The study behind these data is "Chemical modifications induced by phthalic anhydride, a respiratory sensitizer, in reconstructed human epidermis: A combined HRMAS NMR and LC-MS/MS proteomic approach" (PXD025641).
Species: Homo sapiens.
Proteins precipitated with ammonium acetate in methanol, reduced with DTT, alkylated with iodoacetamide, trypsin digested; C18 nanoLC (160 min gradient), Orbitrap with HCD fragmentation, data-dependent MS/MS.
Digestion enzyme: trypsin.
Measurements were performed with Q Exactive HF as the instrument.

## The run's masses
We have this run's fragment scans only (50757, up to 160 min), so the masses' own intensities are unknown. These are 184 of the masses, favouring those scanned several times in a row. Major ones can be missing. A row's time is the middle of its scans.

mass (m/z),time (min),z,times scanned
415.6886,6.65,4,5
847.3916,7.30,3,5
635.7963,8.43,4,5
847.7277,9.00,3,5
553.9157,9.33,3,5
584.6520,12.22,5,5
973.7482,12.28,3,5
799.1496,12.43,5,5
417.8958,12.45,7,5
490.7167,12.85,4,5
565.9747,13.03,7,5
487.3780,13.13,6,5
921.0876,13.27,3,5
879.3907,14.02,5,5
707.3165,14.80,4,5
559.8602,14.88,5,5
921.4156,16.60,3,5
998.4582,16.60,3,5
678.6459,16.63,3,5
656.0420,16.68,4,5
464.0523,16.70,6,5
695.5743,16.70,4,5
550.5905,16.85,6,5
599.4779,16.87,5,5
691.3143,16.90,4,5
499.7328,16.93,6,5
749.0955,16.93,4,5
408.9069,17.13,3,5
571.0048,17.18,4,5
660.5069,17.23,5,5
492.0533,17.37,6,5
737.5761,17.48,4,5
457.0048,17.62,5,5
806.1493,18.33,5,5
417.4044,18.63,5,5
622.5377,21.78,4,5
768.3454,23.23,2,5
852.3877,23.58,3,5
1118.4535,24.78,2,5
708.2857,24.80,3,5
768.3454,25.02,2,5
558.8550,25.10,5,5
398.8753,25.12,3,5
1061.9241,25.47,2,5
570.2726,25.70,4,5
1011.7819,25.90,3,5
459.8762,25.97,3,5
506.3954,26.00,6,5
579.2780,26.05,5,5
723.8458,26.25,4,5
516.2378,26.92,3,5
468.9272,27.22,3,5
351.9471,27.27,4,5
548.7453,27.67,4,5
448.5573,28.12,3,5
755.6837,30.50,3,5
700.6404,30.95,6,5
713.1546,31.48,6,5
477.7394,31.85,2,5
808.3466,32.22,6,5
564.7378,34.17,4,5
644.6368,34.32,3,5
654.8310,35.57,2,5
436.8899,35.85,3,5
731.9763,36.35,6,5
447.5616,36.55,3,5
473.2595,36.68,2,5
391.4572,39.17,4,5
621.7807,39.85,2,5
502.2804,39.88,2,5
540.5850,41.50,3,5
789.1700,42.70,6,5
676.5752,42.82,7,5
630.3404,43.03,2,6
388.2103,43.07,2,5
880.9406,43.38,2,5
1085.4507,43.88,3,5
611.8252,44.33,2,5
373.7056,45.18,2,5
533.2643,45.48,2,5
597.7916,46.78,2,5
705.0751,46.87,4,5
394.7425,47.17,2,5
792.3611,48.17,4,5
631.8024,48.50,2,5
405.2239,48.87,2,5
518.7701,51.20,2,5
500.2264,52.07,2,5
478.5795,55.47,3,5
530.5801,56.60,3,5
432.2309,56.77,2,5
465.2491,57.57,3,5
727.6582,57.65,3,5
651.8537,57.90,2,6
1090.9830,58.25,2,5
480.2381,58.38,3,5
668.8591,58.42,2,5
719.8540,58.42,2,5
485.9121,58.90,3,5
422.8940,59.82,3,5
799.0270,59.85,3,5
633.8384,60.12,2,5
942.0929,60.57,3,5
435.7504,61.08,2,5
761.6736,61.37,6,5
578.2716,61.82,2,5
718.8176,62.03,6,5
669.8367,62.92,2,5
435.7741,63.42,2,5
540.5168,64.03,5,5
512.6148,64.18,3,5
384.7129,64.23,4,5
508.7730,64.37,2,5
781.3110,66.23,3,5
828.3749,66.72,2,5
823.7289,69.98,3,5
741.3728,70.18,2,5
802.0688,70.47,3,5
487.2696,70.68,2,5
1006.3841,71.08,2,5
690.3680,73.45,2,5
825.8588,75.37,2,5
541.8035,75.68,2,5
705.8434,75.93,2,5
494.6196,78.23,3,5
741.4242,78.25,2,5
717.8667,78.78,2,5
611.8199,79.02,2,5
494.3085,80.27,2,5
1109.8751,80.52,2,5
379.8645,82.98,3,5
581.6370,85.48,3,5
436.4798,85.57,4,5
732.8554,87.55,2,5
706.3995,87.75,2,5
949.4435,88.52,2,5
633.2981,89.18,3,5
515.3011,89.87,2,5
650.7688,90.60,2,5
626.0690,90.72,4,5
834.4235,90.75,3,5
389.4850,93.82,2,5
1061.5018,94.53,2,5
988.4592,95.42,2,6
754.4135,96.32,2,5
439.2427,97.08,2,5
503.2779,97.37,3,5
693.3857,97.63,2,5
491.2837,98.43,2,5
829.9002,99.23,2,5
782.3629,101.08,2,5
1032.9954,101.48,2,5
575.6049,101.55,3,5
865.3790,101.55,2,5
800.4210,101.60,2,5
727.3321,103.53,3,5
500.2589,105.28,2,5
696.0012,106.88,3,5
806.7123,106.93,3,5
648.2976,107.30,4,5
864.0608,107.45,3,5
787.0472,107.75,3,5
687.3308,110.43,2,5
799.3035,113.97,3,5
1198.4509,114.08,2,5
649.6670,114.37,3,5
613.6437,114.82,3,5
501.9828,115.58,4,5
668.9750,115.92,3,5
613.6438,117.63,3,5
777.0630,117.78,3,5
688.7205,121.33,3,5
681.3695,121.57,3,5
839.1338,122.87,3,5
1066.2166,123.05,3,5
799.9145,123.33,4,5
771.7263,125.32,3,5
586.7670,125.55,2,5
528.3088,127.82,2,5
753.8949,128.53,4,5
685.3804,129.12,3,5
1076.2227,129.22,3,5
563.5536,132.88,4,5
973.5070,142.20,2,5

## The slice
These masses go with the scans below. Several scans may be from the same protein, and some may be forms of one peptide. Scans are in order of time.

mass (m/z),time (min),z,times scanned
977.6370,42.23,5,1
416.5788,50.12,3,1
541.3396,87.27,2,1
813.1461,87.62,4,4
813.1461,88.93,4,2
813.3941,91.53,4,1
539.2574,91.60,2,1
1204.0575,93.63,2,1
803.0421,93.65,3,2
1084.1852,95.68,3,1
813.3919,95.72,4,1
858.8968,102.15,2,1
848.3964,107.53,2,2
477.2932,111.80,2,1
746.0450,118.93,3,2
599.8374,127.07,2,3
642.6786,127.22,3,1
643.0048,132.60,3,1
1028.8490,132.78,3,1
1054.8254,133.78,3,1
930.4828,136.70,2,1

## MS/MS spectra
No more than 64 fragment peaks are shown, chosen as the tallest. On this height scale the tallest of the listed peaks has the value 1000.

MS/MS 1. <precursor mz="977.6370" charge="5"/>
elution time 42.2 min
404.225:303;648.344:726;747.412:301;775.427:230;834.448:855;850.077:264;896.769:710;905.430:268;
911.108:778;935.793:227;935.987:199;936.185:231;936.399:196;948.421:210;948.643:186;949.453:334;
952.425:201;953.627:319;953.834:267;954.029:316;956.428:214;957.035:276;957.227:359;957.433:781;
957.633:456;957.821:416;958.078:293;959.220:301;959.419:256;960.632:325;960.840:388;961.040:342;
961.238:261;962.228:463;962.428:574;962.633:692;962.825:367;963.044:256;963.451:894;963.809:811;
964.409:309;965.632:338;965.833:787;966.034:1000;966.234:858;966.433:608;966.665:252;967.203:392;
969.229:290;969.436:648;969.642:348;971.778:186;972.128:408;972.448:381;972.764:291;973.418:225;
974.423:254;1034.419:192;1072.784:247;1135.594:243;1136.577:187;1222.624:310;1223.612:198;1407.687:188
Rank 1: no confident match

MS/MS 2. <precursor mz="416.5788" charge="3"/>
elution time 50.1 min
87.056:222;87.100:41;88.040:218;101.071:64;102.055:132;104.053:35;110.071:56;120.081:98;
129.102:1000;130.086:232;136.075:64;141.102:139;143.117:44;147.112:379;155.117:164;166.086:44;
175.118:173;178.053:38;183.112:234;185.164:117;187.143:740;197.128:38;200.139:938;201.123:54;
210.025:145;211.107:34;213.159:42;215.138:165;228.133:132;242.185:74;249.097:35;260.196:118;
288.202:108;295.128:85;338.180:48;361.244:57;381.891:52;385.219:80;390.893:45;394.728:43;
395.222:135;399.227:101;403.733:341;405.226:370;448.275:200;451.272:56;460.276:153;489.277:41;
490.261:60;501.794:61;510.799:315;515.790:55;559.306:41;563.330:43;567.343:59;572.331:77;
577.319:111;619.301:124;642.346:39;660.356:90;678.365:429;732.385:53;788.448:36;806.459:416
Rank 1: NLTIKTESTLK
Probability correct: 99%
Protein: Fatty acid-binding protein 5 (FABP5, Q01469) (or a close relative)
Ion assignments:
  87.056 a1
  102.055 immonium E
  129.102 y1-18
  130.086 y1-17
  147.112 y1
  187.143 int LT-28
  197.128 int LT-18
  200.139 a2
  211.107 b2-17
  215.138 int LT
  228.133 b2
  242.185 y2-18
  260.196 y2
  361.244 y3
  394.728 y7-18^2+
  395.222 y7-17^2+
  403.733 y7^2+
  448.275 y4
  451.272 y8-18^2+
  460.276 y8^2+
  501.794 y9-18^2+
  510.799 y9^2+
  559.306 y5-18
  567.343 y10^2+
  577.319 y5
  660.356 y6-18
  678.365 y6
  788.448 y7-18
  806.459 y7

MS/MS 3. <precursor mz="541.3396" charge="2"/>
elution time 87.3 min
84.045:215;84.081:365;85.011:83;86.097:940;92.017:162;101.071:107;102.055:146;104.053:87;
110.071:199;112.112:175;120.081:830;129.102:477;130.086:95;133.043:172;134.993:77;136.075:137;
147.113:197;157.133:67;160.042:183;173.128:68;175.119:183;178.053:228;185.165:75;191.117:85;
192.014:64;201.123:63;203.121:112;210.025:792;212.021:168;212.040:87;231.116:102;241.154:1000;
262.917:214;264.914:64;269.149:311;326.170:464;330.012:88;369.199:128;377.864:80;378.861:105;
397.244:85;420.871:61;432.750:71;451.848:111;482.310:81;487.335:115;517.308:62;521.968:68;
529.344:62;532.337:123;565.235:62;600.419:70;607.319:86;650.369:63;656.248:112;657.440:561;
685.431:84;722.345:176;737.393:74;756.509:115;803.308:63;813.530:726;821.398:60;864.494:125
Rank 1: (+26)-ELGVGIALRK
Probability correct: 80%
Close rivals: none of these (confidence 20%)
Protein: Fatty acid-binding protein 5 (FABP5, Q01469), if the peptide is right
Ion assignments:
  84.045 immonium E-18
  84.081 immonium K-17
  86.097 immonium L/I
  102.055 immonium E
  129.102 y1-18
  130.086 y1-17
  147.113 y1
  241.154 a2
  269.149 b2
  326.170 b3
  487.335 y4
  532.337 precursor-18^2+
  600.419 y5
  657.440 y6
  756.509 y7
  813.530 y8

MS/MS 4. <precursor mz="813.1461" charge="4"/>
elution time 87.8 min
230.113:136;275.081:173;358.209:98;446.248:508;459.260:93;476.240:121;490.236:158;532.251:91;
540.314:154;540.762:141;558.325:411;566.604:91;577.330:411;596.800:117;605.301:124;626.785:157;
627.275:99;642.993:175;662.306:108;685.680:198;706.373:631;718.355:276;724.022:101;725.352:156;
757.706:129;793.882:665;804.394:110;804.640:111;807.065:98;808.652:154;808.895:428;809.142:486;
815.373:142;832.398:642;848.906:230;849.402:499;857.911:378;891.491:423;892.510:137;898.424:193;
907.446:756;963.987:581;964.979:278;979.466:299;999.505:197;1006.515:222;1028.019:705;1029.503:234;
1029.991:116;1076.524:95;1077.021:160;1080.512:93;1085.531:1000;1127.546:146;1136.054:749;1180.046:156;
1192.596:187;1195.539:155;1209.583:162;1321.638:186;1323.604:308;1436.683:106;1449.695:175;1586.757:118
Rank 1: KTQTVC(cam)NFTDGALVQHQEWDGKESTITR
Probability correct: 99%
Protein: Fatty acid-binding protein 5 (FABP5, Q01469)
Ion assignments:
  230.113 int TQ
  275.081 int C(cam)N
  358.209 b3
  446.248 y8^2+
  459.260 b4
  490.236 b8^2+
  532.251 b9-17^2+
  540.314 b5-18
  540.762 b9^2+
  558.325 b5
  577.330 y5
  596.800 y10^2+
  605.301 y15^3+
  626.785 b11^2+
  642.993 y16^3+
  662.306 b12^2+
  685.680 y18^3+
  706.373 y6
  718.355 b6
  724.022 y19^3+
  725.352 y12^2+
  757.706 y20^3+
  793.882 y13^2+
  808.895 precursor-17^4+
  809.142 precursor-17^4+ iso1
  815.373 b7-17
  832.398 b7
  848.906 y14-18^2+
  849.402 y14-17^2+
  857.911 y14^2+
  891.491 y8
  907.446 y15^2+
  963.987 y16^2+
  979.466 b8
  999.505 y17^2+
  1006.515 y9
  1028.019 y18^2+
  1076.524 y19-18^2+
  1077.021 y19-17^2+
  1080.512 b9
  1085.531 y19^2+
  1127.546 y20-17^2+
  1136.054 y20^2+
  1180.046 b20^2+
  1192.596 y10
  1195.539 b10
  1209.583 y21^2+
  1321.638 y11
  1323.604 b12
  1436.683 b13
  1449.695 y12
  1586.757 y13

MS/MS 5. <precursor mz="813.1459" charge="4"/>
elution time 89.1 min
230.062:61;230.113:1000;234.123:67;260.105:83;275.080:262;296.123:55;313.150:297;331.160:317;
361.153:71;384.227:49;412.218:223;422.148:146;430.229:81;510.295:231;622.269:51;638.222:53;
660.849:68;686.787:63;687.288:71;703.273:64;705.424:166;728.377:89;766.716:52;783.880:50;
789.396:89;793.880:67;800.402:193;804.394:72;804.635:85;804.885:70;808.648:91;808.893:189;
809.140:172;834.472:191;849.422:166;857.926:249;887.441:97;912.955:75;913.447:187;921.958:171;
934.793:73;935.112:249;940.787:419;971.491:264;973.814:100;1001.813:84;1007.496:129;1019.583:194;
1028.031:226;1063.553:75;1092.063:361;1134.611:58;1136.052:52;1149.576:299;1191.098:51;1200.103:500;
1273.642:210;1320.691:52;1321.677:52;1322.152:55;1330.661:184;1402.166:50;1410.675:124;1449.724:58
Rank 1: TQTVC(cam)NFTDGALVQHQEWDGKESTITRK
Probability correct: 99%
Protein: Fatty acid-binding protein 5 (FABP5, Q01469) (or a close relative)
Ion assignments:
  230.113 b2
  260.105 int VC(cam)
  275.080 int C(cam)N
  313.150 b3-18
  331.160 b3
  361.153 int TVC(cam)
  412.218 b4-18
  422.148 int C(cam)NF
  430.229 b4
  510.295 y9^2+
  660.849 y11^2+
  705.424 y6
  728.377 y19^3+
  766.716 y20^3+
  789.396 y13^2+
  800.402 y21^3+
  808.648 precursor-18^4+
  808.893 precursor-17^4+
  809.140 precursor-17^4+ iso1
  834.472 y7
  849.422 y22^3+
  857.926 y14^2+
  887.441 y23^3+
  912.955 y15-18^2+
  913.447 y15-17^2+
  921.958 y15^2+
  940.787 y24^3+
  971.491 y16^2+
  973.814 y25^3+
  1007.496 y26^3+
  1019.583 y9
  1028.031 y17^2+
  1063.553 y18^2+
  1092.063 y19^2+
  1134.611 y10
  1149.576 y20^2+
  1191.098 y21-18^2+
  1200.103 y21^2+
  1273.642 y22^2+
  1320.691 y11
  1322.152 y23-17^2+
  1330.661 y23^2+
  1402.166 y24-17^2+
  1410.675 y24^2+
  1449.724 y12

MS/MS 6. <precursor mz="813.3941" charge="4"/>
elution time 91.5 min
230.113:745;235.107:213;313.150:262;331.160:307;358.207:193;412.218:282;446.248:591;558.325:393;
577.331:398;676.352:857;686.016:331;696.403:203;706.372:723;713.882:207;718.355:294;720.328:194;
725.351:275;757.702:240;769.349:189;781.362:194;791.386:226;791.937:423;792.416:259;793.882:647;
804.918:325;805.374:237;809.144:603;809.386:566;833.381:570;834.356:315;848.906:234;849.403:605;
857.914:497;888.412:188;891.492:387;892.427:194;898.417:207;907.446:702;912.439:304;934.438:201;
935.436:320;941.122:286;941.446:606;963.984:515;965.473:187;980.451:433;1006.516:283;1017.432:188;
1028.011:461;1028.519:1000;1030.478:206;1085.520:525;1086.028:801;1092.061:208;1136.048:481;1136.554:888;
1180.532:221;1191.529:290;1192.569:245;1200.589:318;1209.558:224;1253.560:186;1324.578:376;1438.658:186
Compared with scan 4, this peptide measures about 0.99 Da heavier. Recurring here: scan 4's y13^2+, y14^2+, y15^2+, y16^2+, y18^2+, y19^2+, y20^2+ and y20^3+. Shifted by that mass, divided by the ion's charge: scan 4's b7 to 833.381, b8 to 980.451, b12 to 1324.578, b20^2+ to 1180.532.
Rank 1: KTQTVC(cam)N(deam)FTDGALVQHQEWDGKESTITR
Probability correct: 98%
Protein: Fatty acid-binding protein 5 (FABP5, Q01469)
Ion assignments:
  230.113 int TQ
  313.150 int TQT-18
  331.160 int TQT
  358.207 b3
  446.248 y8^2+
  558.325 b5
  577.331 y5
  706.372 y6
  718.355 b6
  725.351 y12^2+
  757.702 y20^3+
  781.362 y27^4+
  793.882 y13^2+
  809.144 precursor-17^4+
  833.381 b7
  848.906 y14-18^2+
  849.403 y14-17^2+
  857.914 y14^2+
  891.492 y8
  892.427 b16-18^2+
  898.417 y23^3+
  907.446 y15^2+
  963.984 y16^2+
  965.473 b17^2+
  980.451 b8
  1006.516 y9
  1028.011 y18^2+
  1028.519 y18^2+ iso1
  1085.520 y19^2+
  1086.028 y19^2+ iso1
  1136.048 y20^2+
  1136.554 y20^2+ iso1
  1180.532 b20^2+
  1200.589 y21-18^2+
  1253.560 b11
  1324.578 b12
  1438.658 y25-17^2+

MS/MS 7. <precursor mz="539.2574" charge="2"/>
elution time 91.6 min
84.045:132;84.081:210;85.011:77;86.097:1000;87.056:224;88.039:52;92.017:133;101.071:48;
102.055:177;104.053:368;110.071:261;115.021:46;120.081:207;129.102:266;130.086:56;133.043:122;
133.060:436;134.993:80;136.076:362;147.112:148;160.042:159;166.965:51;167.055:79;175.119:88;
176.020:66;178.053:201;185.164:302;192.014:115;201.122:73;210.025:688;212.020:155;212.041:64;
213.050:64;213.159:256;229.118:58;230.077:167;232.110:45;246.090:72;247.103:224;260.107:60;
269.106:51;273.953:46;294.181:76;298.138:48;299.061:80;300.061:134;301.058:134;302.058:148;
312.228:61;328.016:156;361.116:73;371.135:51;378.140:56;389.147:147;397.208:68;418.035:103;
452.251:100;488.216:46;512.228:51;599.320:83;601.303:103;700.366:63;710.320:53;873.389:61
Rank 1: LVVEC(cam)VMNN
Probability correct: 99%
Protein: Fatty acid-binding protein 5 (FABP5, Q01469)
Ion assignments:
  84.045 immonium E-18
  86.097 immonium L/I
  87.056 immonium N
  102.055 immonium E
  104.053 immonium M
  133.043 immonium C(cam)
  133.060 y1
  185.164 a2
  213.159 b2
  230.077 y2-17
  247.103 y2
  312.228 b3
  361.116 y3-17
  371.135 int VEC(cam)-18
  378.140 y3
  389.147 int VEC(cam)
  488.216 int VVEC(cam)
  601.303 b5
  700.366 b6

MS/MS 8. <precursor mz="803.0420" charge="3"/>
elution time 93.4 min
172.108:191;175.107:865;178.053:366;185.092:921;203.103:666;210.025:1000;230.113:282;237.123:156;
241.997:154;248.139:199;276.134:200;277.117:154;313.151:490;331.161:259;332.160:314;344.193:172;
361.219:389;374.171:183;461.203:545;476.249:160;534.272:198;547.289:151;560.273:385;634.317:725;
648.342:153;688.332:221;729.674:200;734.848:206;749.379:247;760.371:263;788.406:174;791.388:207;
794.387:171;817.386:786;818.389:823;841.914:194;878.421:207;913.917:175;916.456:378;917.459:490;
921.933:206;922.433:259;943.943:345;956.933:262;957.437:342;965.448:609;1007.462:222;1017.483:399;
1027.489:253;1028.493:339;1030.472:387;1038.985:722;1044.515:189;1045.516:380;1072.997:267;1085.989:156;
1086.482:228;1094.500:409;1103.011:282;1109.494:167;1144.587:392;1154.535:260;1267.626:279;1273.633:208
Rank 1: TTQFSC(cam)TLGEKFEETTADGR(cit)K
Probability correct: 85%
Close rivals: none of these (confidence 15%)
Protein: Fatty acid-binding protein 5 (FABP5, Q01469)
Ion assignments:
  175.107 a2
  185.092 b2-18
  203.103 b2
  230.113 y4-17^2+
  248.139 int QF-28
  276.134 int QF
  277.117 int FE
  313.151 b3-18
  331.161 b3
  344.193 y3-17
  361.219 y3
  461.203 b4-17
  476.249 y4
  547.289 y5
  734.848 y13^2+
  749.379 y7
  791.388 y14^2+
  841.914 y15^2+
  878.421 y8
  921.933 y16^2+
  922.433 y16^2+ iso1
  956.933 y17-17^2+
  957.437 b17-18^2+
  965.448 y17^2+
  1007.462 y9
  1030.472 y18-17^2+
  1038.985 y18^2+
  1094.500 y19-17^2+
  1103.011 y19^2+
  1154.535 y10

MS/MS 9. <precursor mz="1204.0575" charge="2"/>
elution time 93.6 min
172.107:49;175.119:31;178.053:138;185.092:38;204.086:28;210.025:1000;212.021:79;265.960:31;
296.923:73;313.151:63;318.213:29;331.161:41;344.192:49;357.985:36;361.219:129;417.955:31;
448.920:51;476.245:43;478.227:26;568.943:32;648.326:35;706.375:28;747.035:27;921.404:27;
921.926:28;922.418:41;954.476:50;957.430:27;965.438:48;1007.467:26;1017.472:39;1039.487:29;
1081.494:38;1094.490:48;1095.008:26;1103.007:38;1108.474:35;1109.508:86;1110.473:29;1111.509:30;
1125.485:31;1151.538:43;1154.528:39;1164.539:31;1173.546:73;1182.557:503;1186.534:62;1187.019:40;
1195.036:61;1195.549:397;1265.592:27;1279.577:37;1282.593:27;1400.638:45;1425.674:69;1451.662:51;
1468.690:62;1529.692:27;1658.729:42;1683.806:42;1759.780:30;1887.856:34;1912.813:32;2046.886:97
The same neutral mass as scan 8, at another charge and at about the same time. Recurring here: that scan's b3, y3, y4, y9, y10, y16^2+, y17^2+ and y19^2+.
Rank 1: TTQFSC(cam)TLGEKFEETTADGR(cit)K
Probability correct: 90%
Protein: Fatty acid-binding protein 5 (FABP5, Q01469)
Ion assignments:
  185.092 b2-18
  313.151 b3-18
  331.161 b3
  344.192 y3-17
  361.219 y3
  476.245 y4
  478.227 b4
  648.326 y6
  921.404 b8-18
  921.926 y16^2+
  957.430 b17-18^2+
  965.438 y17^2+
  1007.467 y9
  1094.490 y19-17^2+
  1103.007 y19^2+
  1125.485 b10
  1154.528 y10
  1195.036 precursor-18^2+
  1195.549 precursor-17^2+
  1265.592 y11-17
  1400.638 b12
  1451.662 y13-17
  1468.690 y13
  1529.692 b13
  1658.729 b14
  1759.780 b15
  2046.886 b18

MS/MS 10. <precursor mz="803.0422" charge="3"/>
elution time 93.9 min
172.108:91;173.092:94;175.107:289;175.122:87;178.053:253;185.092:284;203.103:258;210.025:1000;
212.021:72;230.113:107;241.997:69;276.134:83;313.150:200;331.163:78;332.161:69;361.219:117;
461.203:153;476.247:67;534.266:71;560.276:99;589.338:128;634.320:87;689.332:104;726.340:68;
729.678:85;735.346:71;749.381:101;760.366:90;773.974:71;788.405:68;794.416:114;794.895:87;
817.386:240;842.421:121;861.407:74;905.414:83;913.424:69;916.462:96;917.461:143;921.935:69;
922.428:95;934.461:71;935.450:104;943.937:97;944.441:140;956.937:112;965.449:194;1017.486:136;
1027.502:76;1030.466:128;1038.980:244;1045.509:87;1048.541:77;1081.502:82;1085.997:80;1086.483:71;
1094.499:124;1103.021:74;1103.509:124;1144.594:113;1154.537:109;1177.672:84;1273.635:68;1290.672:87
Rank 1: TTQFSC(cam)TLGEKFEETTADGR(cit)K
Probability correct: 35%
Close rivals: none of these (confidence 65%)
Protein: Fatty acid-binding protein 5 (FABP5, Q01469), if the peptide is right
Ion assignments:
  175.107 a2
  185.092 b2-18
  203.103 b2
  230.113 y4-17^2+
  313.150 b3-18
  331.163 b3
  361.219 y3
  461.203 b4-17
  476.247 y4
  726.340 y13-17^2+
  749.381 y7
  861.407 y8-17
  913.424 y16-17^2+
  921.935 y16^2+
  956.937 y17-17^2+
  965.449 y17^2+
  1030.466 y18-17^2+
  1038.980 y18^2+
  1094.499 y19-17^2+
  1103.021 y19^2+
  1154.537 y10

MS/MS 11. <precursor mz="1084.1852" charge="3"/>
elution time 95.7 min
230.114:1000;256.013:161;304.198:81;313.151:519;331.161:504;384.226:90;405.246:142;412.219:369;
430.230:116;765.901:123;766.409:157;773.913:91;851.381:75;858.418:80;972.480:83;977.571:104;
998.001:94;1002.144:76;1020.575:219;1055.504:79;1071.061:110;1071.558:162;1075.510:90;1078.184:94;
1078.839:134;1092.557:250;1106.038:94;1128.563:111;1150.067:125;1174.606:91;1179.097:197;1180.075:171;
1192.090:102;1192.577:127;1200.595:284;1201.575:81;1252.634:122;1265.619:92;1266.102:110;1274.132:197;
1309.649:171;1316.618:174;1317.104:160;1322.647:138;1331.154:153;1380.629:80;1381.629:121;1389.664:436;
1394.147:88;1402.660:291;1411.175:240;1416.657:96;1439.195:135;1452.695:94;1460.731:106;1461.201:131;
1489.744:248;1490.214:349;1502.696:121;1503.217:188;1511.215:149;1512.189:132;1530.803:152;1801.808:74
Rank 1: TQTVC(cam)NFTDGALVQHQEWDGKESTITR(cit)K
Probability correct: 35%
Close rivals: none of these (confidence 65%)
Protein: Fatty acid-binding protein 5 (FABP5, Q01469) (or a close relative), if the peptide is right
Ion assignments:
  230.114 b2
  304.198 y2
  313.151 b3-18
  331.161 b3
  405.246 y3
  412.219 b4-18
  430.230 b4
  851.381 b7
  858.418 y14^2+
  1020.575 y9
  1078.184 precursor-18^3+
  1092.557 y19^2+
  1150.067 y20^2+
  1192.090 y21-17^2+
  1200.595 y21^2+
  1265.619 y22-17^2+
  1274.132 y22^2+
  1322.647 y23-17^2+
  1331.154 y23^2+
  1389.664 b13-18
  1402.660 y24-17^2+
  1411.175 y24^2+
  1502.696 y26-17^2+
  1511.215 y26^2+

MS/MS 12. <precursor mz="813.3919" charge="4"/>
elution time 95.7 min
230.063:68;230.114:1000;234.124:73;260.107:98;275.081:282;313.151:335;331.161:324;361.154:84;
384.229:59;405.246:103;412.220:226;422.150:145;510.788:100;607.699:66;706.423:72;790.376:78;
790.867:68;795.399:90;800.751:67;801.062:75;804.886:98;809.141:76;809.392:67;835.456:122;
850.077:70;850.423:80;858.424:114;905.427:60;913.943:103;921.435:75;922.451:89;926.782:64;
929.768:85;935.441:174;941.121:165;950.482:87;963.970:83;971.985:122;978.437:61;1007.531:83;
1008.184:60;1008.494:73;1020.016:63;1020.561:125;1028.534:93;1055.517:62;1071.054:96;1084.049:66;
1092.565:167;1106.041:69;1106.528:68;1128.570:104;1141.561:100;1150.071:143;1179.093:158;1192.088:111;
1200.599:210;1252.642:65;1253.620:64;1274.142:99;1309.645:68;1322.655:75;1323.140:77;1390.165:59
Against scan 5, the neutral mass is about 0.98 Da heavier. The peaks in common include that scan's b2 and b3. Shifted by that mass, divided by the ion's charge: scan 5's y7 to 835.456, y9 to 1020.561, y9^2+ to 510.788, y14^2+ to 858.424, y15^2+ to 922.451.
Rank 1: TQTVC(cam)NFTDGALVQHQEWDGKESTITR(cit)K
Probability correct: 70%
Close rivals: none of these (confidence 30%)
Protein: Fatty acid-binding protein 5 (FABP5, Q01469) (or a close relative), if the peptide is right
Ion assignments:
  230.114 b2
  260.107 int VC(cam)
  275.081 int C(cam)N
  313.151 b3-18
  331.161 b3
  361.154 int TVC(cam)
  405.246 y3
  412.220 b4-18
  422.150 int C(cam)NF
  510.788 y9^2+
  809.141 precursor-17^4+
  809.392 precursor-17^4+ iso1
  835.456 y7
  858.424 y14^2+
  913.943 y15-17^2+
  922.451 y15^2+
  941.121 y24^3+
  971.985 y16^2+
  1020.016 y17-17^2+
  1020.561 y9
  1028.534 y17^2+
  1084.049 y19-17^2+
  1092.565 y19^2+
  1141.561 y20-17^2+
  1150.071 y20^2+
  1192.088 y21-17^2+
  1200.599 y21^2+
  1274.142 y22^2+
  1322.655 y23-17^2+

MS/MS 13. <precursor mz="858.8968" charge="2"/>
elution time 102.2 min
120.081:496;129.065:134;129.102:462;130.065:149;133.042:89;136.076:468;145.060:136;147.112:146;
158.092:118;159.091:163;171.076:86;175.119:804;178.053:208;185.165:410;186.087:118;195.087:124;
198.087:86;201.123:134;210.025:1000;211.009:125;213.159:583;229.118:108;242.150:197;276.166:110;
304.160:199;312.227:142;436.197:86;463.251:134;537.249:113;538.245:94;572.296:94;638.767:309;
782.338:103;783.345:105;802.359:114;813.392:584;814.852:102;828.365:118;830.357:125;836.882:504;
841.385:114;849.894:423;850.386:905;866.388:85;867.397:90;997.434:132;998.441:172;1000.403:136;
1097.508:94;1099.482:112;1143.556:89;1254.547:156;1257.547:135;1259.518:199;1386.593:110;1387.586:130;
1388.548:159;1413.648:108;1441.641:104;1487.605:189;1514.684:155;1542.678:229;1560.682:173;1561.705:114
Rank 1: LVVEC(cam)VMNNVTC(cam)TR plus a sodium ion in place of a proton (+21.982 Da), site not determined
Probability correct: 90%
Protein: Fatty acid-binding protein 5 (FABP5, Q01469)
Ion assignments:
  133.042 immonium C(cam)
  158.092 y1-17
  175.119 y1
  185.165 a2
  213.159 b2
  276.166 y2
  312.227 b3
  436.197 y3
  463.251 b4
  537.249 y4
  802.359 y13^2+
  849.894 precursor-18^2+
  850.386 precursor-17^2+
  1254.547 y10
  1388.548 y11-17
  1441.641 b12
  1487.605 y12-17
  1514.684 a13
  1542.678 b13

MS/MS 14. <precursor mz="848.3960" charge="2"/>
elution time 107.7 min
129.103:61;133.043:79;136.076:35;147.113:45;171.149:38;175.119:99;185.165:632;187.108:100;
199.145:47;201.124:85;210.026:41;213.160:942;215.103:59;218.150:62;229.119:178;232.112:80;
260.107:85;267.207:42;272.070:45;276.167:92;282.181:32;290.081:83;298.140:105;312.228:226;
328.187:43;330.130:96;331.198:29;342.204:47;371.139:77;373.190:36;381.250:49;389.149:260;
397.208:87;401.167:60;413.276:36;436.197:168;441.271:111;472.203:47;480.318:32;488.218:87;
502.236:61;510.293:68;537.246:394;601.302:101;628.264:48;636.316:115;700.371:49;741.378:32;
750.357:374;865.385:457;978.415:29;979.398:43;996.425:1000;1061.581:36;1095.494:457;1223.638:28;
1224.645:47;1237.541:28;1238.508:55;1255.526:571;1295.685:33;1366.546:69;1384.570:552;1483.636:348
Against scan 13, this peptide measures about 21.00 Da lighter. Recurring here: scan 13's b2, b3, y1, y2, y3 and y4.
Rank 1: LVVEC(cam)VMN(deam)NVTC(cam)TR
Probability correct: 98%
Protein: Fatty acid-binding protein 5 (FABP5, Q01469)
Ion assignments:
  133.043 immonium C(cam)
  171.149 int VV-28
  175.119 y1
  185.165 a2
  199.145 int VV
  201.124 int VT
  213.160 b2
  229.119 int VE
  232.112 int C(cam)V-28
  260.107 int C(cam)V
  272.070 int EC(cam)-18
  276.167 y2
  290.081 int EC(cam)
  312.228 b3
  328.187 int VVE
  371.139 int VEC(cam)-18
  389.149 int VEC(cam)
  413.276 a4
  436.197 y3
  441.271 b4
  488.218 int VVEC(cam)
  537.246 y4
  601.302 b5
  628.264 y10^2+
  636.316 y5
  700.371 b6
  750.357 y6
  865.385 y7
  978.415 y8-18
  979.398 y8-17
  996.425 y8
  1095.494 y9
  1238.508 y10-17
  1255.526 y10
  1366.546 y11-18
  1384.570 y11
  1483.636 y12

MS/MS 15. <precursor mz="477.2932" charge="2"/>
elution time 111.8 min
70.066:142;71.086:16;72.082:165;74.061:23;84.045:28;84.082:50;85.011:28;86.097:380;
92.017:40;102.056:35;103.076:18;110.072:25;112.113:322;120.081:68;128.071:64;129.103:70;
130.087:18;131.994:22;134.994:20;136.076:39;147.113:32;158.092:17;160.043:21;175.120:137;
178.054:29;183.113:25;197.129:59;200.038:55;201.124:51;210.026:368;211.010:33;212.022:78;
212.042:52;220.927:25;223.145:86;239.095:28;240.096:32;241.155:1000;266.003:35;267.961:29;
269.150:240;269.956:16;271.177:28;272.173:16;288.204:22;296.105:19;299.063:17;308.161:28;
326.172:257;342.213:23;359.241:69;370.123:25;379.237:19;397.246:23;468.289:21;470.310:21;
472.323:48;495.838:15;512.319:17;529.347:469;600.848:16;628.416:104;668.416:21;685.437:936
Rank 1: (+26)-ELGVGIALR
Probability correct: 90%
Protein: Fatty acid-binding protein 5 (FABP5, Q01469)
Ion assignments:
  72.082 immonium V
  84.045 immonium E-18
  86.097 immonium L/I
  102.056 immonium E
  128.071 a1
  158.092 y1-17
  175.120 y1
  241.155 a2
  269.150 b2
  271.177 y2-17
  288.204 y2
  308.161 b3-18
  326.172 b3
  342.213 y3-17
  359.241 y3
  468.289 precursor-18^2+
  472.323 y4
  512.319 y5-17
  529.347 y5
  628.416 y6
  668.416 y7-17
  685.437 y7

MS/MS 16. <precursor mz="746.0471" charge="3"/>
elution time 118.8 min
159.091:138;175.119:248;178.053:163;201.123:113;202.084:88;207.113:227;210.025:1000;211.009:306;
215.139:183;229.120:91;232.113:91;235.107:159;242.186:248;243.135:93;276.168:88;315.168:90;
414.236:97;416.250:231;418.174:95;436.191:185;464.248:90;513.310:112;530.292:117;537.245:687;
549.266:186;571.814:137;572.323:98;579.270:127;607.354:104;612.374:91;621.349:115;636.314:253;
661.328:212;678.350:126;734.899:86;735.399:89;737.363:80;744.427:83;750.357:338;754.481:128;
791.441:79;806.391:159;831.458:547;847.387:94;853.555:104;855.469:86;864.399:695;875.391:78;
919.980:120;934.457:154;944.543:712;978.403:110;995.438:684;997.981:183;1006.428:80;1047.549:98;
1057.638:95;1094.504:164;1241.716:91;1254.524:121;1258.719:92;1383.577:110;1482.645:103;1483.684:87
Compared with scan 13, the neutral mass is about 519.34 Da heavier. Shared peaks include that scan's y1, y2, y3, y4 and y10.
Rank 1: LKDGKLVVEC(cam)VMNNVTC(cam)TR
Probability correct: 99%
Protein: Fatty acid-binding protein 5 (FABP5, Q01469)
Ion assignments:
  175.119 y1
  201.123 int VT
  229.120 int VE
  242.186 b2
  276.168 y2
  315.168 int NVT
  414.236 b4
  436.191 y3
  537.245 y4
  571.814 b10^2+
  621.349 b11^2+
  636.314 y5
  678.350 b12-17^2+
  750.357 y6
  754.481 b7
  853.555 b8
  864.399 y7
  978.403 y8-17
  995.438 y8
  997.981 y17^2+
  1094.504 y9
  1254.524 y10
  1383.577 y11
  1482.645 y12
Likely also present: SFSNIISTLNPTAK/2 at m/z 746.91, with b2 235.107, y4 416.250, y5 530.292, b5 549.266, y7 744.427, y8 831.458, y9 944.543

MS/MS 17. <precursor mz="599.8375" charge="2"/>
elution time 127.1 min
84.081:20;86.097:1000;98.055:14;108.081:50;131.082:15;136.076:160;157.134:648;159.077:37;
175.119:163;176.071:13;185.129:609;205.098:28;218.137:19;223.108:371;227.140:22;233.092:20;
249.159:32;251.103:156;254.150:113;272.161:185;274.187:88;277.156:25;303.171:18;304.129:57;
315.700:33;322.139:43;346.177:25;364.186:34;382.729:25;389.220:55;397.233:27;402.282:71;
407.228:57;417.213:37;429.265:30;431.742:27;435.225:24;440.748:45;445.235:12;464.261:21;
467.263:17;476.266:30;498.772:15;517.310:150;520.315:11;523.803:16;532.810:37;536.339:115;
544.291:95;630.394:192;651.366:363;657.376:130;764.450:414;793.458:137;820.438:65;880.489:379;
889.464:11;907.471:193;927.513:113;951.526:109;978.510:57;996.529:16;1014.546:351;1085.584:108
Rank 1: LASVRREDPR
Probability correct: 95%
Protein: Isoform 2 of Echinoderm microtubule-associated protein-like 2 (EML2, O95834-2) (or a close relative)
Ion assignments:
  86.097 immonium L/I
  131.082 int AS-28
  157.134 a2
  159.077 int AS
  175.119 y1
  185.129 b2
  254.150 b3-18
  272.161 b3
  498.772 y8-18^2+
  996.529 y8-18
  1014.546 y8
  1085.584 y9

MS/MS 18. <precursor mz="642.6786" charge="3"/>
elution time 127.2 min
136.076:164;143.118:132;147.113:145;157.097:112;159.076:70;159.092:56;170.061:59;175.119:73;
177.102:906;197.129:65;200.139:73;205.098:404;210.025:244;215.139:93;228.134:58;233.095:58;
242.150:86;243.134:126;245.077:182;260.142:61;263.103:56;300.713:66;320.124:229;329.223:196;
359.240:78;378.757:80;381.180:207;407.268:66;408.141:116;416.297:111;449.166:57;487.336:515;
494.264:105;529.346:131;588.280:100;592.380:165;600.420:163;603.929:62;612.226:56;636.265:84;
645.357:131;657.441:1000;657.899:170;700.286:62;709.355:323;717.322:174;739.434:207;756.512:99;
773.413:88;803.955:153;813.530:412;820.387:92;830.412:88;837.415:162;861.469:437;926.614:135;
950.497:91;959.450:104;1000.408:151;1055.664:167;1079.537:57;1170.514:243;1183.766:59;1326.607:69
Rank 1: GFDEYMKELGVGIALRK
Probability correct: 99%
Protein: Fatty acid-binding protein 5 (FABP5, Q01469)
Ion assignments:
  136.076 immonium Y
  147.113 y1
  157.097 int GV
  177.102 a2
  200.139 y3-17^2+
  205.098 b2
  215.139 int EL-28
  242.150 int GIA
  243.134 int EL
  245.077 int DE
  260.142 int MK
  263.103 int FD
  300.713 y5^2+
  320.124 b3
  329.223 y6^2+
  378.757 y7^2+
  407.268 y8^2+
  408.141 int DEY
  416.297 y3
  449.166 b4
  487.336 y4
  592.380 y11^2+
  600.420 y5
  612.226 b5
  657.441 y6
  657.899 y12^2+
  739.434 y13^2+
  756.512 y7
  803.955 y14^2+
  813.530 y8
  861.469 y15^2+
  926.614 y9
  1000.408 b8
  1055.664 y10
  1170.514 b10
  1326.607 b12

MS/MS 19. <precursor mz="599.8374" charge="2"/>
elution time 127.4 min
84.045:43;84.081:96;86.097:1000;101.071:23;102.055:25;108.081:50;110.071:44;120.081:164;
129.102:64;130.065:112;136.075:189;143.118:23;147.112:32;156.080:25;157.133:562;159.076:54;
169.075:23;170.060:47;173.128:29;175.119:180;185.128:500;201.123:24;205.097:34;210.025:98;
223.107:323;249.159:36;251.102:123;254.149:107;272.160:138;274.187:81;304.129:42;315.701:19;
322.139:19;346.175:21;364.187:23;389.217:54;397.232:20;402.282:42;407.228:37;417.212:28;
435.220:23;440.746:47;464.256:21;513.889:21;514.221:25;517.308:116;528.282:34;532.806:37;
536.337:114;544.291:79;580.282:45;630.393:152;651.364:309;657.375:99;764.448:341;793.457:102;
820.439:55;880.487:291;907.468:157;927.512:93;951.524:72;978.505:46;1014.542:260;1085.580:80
The same precursor as scan 17 and at about the same time. Shared peaks include that scan's b2, b3, y1, y8 and y9.
Rank 1: LASVRREDPR
Probability correct: 95%
Protein: Isoform 2 of Echinoderm microtubule-associated protein-like 2 (EML2, O95834-2) (or a close relative)
Ion assignments:
  84.045 immonium E-18
  86.097 immonium L/I
  102.055 immonium E
  157.133 a2
  159.076 int AS
  175.119 y1
  185.128 b2
  254.149 b3-18
  272.160 b3
  464.256 b8^2+
  1014.542 y8
  1085.580 y9

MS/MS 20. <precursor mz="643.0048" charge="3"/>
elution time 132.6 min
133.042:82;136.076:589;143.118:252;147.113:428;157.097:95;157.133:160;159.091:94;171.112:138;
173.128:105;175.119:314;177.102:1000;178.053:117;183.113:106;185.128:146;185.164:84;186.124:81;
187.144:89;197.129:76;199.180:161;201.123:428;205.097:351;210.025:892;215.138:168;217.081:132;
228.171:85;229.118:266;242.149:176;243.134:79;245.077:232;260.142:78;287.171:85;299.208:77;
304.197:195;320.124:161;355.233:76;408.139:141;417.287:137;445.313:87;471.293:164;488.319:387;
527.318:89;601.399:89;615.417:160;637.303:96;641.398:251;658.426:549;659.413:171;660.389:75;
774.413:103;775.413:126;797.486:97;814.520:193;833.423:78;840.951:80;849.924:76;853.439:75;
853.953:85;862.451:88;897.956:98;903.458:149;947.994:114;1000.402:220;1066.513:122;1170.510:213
Compared with scan 18, this peptide measures about 0.98 Da heavier. Recurring here: that scan's b2, b3, b8, b10 and y1. Moved by the same mass: scan 18's y3 to 417.287, y4 to 488.319, y5 to 601.399, y6 to 658.426, y8 to 814.520.
Rank 1: GFDEYMKELGVGIALR(cit)K
Probability correct: 90%
Protein: Fatty acid-binding protein 5 (FABP5, Q01469)
Ion assignments:
  136.076 immonium Y
  143.118 int LG-28
  147.113 y1
  157.097 int GV
  157.133 int IA-28
  171.112 int LG
  177.102 a2
  185.128 int IA
  205.097 b2
  215.138 int EL-28
  217.081 int DE-28
  242.149 int GIA
  243.134 int EL
  245.077 int DE
  260.142 int MK
  287.171 y2-17
  304.197 y2
  320.124 b3
  355.233 int GIAL
  408.139 int DEY
  417.287 y3
  471.293 y4-17
  488.319 y4
  601.399 y5
  641.398 y6-17
  658.426 y6
  797.486 y8-17
  814.520 y8
  853.439 y15-17^2+
  1000.402 b8
  1170.510 b10

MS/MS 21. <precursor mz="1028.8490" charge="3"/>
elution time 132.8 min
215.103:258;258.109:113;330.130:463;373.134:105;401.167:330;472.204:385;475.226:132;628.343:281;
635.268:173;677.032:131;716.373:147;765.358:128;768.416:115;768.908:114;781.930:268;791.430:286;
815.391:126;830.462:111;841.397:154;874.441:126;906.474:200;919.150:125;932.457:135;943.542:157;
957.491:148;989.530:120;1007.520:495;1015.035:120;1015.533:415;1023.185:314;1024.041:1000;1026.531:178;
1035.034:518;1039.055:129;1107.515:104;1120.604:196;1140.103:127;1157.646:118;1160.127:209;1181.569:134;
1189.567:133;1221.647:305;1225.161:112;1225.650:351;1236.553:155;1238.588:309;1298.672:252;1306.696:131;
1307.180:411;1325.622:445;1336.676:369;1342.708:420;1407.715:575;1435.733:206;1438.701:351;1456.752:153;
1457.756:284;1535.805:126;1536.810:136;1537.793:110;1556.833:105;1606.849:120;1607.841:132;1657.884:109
Rank 1: DVDAAYMNKVELQAKADTLTDEINFLR via the M+1 peak
Probability correct: 90%
Ion assignments:
  215.103 b2
  258.109 int DAA
  330.130 b3
  401.167 b4
  472.204 b5
  635.268 b6
  768.416 y13^2+
  874.441 b16^2+
  906.474 y7
  1007.520 y8
  1107.515 b10
  1120.604 y9
  1221.647 y10
  1236.553 b11
  1336.676 y11
  1407.715 y12
  1535.805 y13
  1536.810 y13 iso1
  1606.849 y14
  1607.841 y14 iso1

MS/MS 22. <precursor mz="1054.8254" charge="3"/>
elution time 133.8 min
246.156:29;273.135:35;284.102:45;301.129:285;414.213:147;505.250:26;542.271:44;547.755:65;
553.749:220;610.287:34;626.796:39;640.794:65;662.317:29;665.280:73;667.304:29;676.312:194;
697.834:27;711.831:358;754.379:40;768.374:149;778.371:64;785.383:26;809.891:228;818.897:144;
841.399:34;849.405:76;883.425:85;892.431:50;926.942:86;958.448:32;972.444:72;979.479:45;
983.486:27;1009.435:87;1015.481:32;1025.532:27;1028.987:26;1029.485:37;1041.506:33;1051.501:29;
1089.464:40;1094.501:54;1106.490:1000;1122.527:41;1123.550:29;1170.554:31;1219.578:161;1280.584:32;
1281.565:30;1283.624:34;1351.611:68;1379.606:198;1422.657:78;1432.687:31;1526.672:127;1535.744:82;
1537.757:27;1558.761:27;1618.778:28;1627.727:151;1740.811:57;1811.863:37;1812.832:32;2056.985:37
Rank 1: YHIQGSVGHDWAALTFC(cam)LPC(cam)ALC(cam)QMAR
Probability correct: 99%
Protein: Cornifelin (CNFN, Q9BYD5)
Ion assignments:
  246.156 y2
  273.135 a2
  301.129 b2
  414.213 b3
  505.250 y4
  542.271 b4
  547.755 b10^2+
  553.749 y9^2+
  610.287 y10^2+
  640.794 b11^2+
  665.280 y5
  667.304 b12-18^2+
  676.312 b12^2+
  711.831 b13^2+
  768.374 b14^2+
  778.371 y6
  809.891 b15-18^2+
  818.897 b15^2+
  849.405 y7
  883.425 b16-18^2+
  892.431 b16^2+
  972.444 b17^2+
  979.479 b9
  1009.435 y8
  1028.987 b18^2+
  1029.485 b18^2+ iso1
  1089.464 y9-17
  1094.501 b10
  1106.490 y9
  1219.578 y10
  1280.584 b11
  1351.611 b12
  1379.606 y11
  1422.657 b13
  1526.672 y12
  1535.744 b14
  1618.778 b15-18
  1627.727 y13
  1740.811 y14
  2056.985 b18

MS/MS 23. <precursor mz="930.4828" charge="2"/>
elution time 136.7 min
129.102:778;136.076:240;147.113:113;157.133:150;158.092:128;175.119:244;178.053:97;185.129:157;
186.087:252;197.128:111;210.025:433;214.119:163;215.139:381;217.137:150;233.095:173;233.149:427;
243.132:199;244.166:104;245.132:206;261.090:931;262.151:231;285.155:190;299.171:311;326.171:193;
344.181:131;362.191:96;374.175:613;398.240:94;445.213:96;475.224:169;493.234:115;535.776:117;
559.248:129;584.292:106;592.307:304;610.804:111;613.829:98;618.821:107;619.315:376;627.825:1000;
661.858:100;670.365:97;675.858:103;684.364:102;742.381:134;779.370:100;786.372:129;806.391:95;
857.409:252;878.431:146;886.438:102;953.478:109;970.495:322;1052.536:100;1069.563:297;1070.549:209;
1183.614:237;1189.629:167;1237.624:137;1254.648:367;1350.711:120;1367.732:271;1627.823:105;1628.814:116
Rank 1: ALKNNSNDIVNAIMELT
Probability correct: 99%
Protein: Nascent polypeptide-associated complex subunit alpha (NACA, Q13765) (or a close relative)
Ion assignments:
  157.133 a2
  158.092 int NA-28
  185.129 b2
  186.087 int NA
  214.119 int VN
  215.139 y2-18
  217.137 int IM-28
  233.095 int ME-28
  233.149 y2
  243.132 int EL
  245.132 int IM
  261.090 int ME
  285.155 int VNA
  299.171 int NAI
  344.181 y3-18
  362.191 y3
  374.175 int IME
  398.240 int IVNA
  445.213 int AIME
  475.224 y4-18
  493.234 y4
  592.307 b11^2+
  618.821 b12-18^2+
  619.315 b12-17^2+
  627.825 b12^2+
  675.858 b13-17^2+
  684.364 b13^2+
  742.381 b7
  857.409 b8
  886.438 y16-17^2+
  953.478 b9-17
  970.495 b9
  1052.536 b10-17
  1069.563 b10
  1183.614 b11
  1237.624 b12-17
  1254.648 b12
  1350.711 b13-17
  1367.732 b13
  1627.823 b15
  1628.814 b15 iso1

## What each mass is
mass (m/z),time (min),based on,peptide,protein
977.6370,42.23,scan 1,unassigned,-
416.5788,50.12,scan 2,NLTIKTESTLK,FABP5 (or a close relative)
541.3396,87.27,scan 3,(+26)-ELGVGIALRK (uncertain),"FABP5, if the peptide is right"
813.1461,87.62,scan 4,KTQTVC(cam)NFTDGALVQHQEWDGKESTITR,FABP5
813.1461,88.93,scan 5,TQTVC(cam)NFTDGALVQHQEWDGKESTITRK,FABP5 (or a close relative)
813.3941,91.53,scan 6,KTQTVC(cam)N(deam)FTDGALVQHQEWDGKESTITR,FABP5
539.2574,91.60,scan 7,LVVEC(cam)VMNN,FABP5
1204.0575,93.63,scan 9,TTQFSC(cam)TLGEKFEETTADGR(cit)K,FABP5
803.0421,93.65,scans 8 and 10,TTQFSC(cam)TLGEKFEETTADGR(cit)K,FABP5
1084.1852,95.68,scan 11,TQTVC(cam)NFTDGALVQHQEWDGKESTITR(cit)K (only a guess),"FABP5 (or a close relative), if the peptide is right"
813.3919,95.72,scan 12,TQTVC(cam)NFTDGALVQHQEWDGKESTITR(cit)K (uncertain),"FABP5 (or a close relative), if the peptide is right"
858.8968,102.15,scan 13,"LVVEC(cam)VMNNVTC(cam)TR and a sodium ion in place of a proton (+21.982 Da), position not fixed by the fragments",FABP5
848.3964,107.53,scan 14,LVVEC(cam)VMN(deam)NVTC(cam)TR,FABP5
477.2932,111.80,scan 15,(+26)-ELGVGIALR,FABP5
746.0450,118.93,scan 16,LKDGKLVVEC(cam)VMNNVTC(cam)TR,FABP5
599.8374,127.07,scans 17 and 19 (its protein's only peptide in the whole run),LASVRREDPR,EML2 (or a close relative) (rests on one peptide)
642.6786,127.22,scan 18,GFDEYMKELGVGIALRK,FABP5
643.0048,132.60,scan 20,GFDEYMKELGVGIALR(cit)K,FABP5
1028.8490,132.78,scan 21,DVDAAYMNKVELQAKADTLTDEINFLR via the M+1 peak,-
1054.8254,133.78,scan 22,YHIQGSVGHDWAALTFC(cam)LPC(cam)ALC(cam)QMAR,CNFN
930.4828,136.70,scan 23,ALKNNSNDIVNAIMELT,NACA (or a close relative)

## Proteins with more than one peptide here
- Scans 2, 4, 5, 6, 7, 8, 9, 13, 14, 15, 16, 18 and 20: 9 peptides of Fatty acid-binding protein 5 (FABP5, Q01469). These scans cover residues 18-34 and 51-129 of its 135 residues. 2 of the peptides could also come from a close relative. Scans 3, 10, 11 and 12 may belong here too.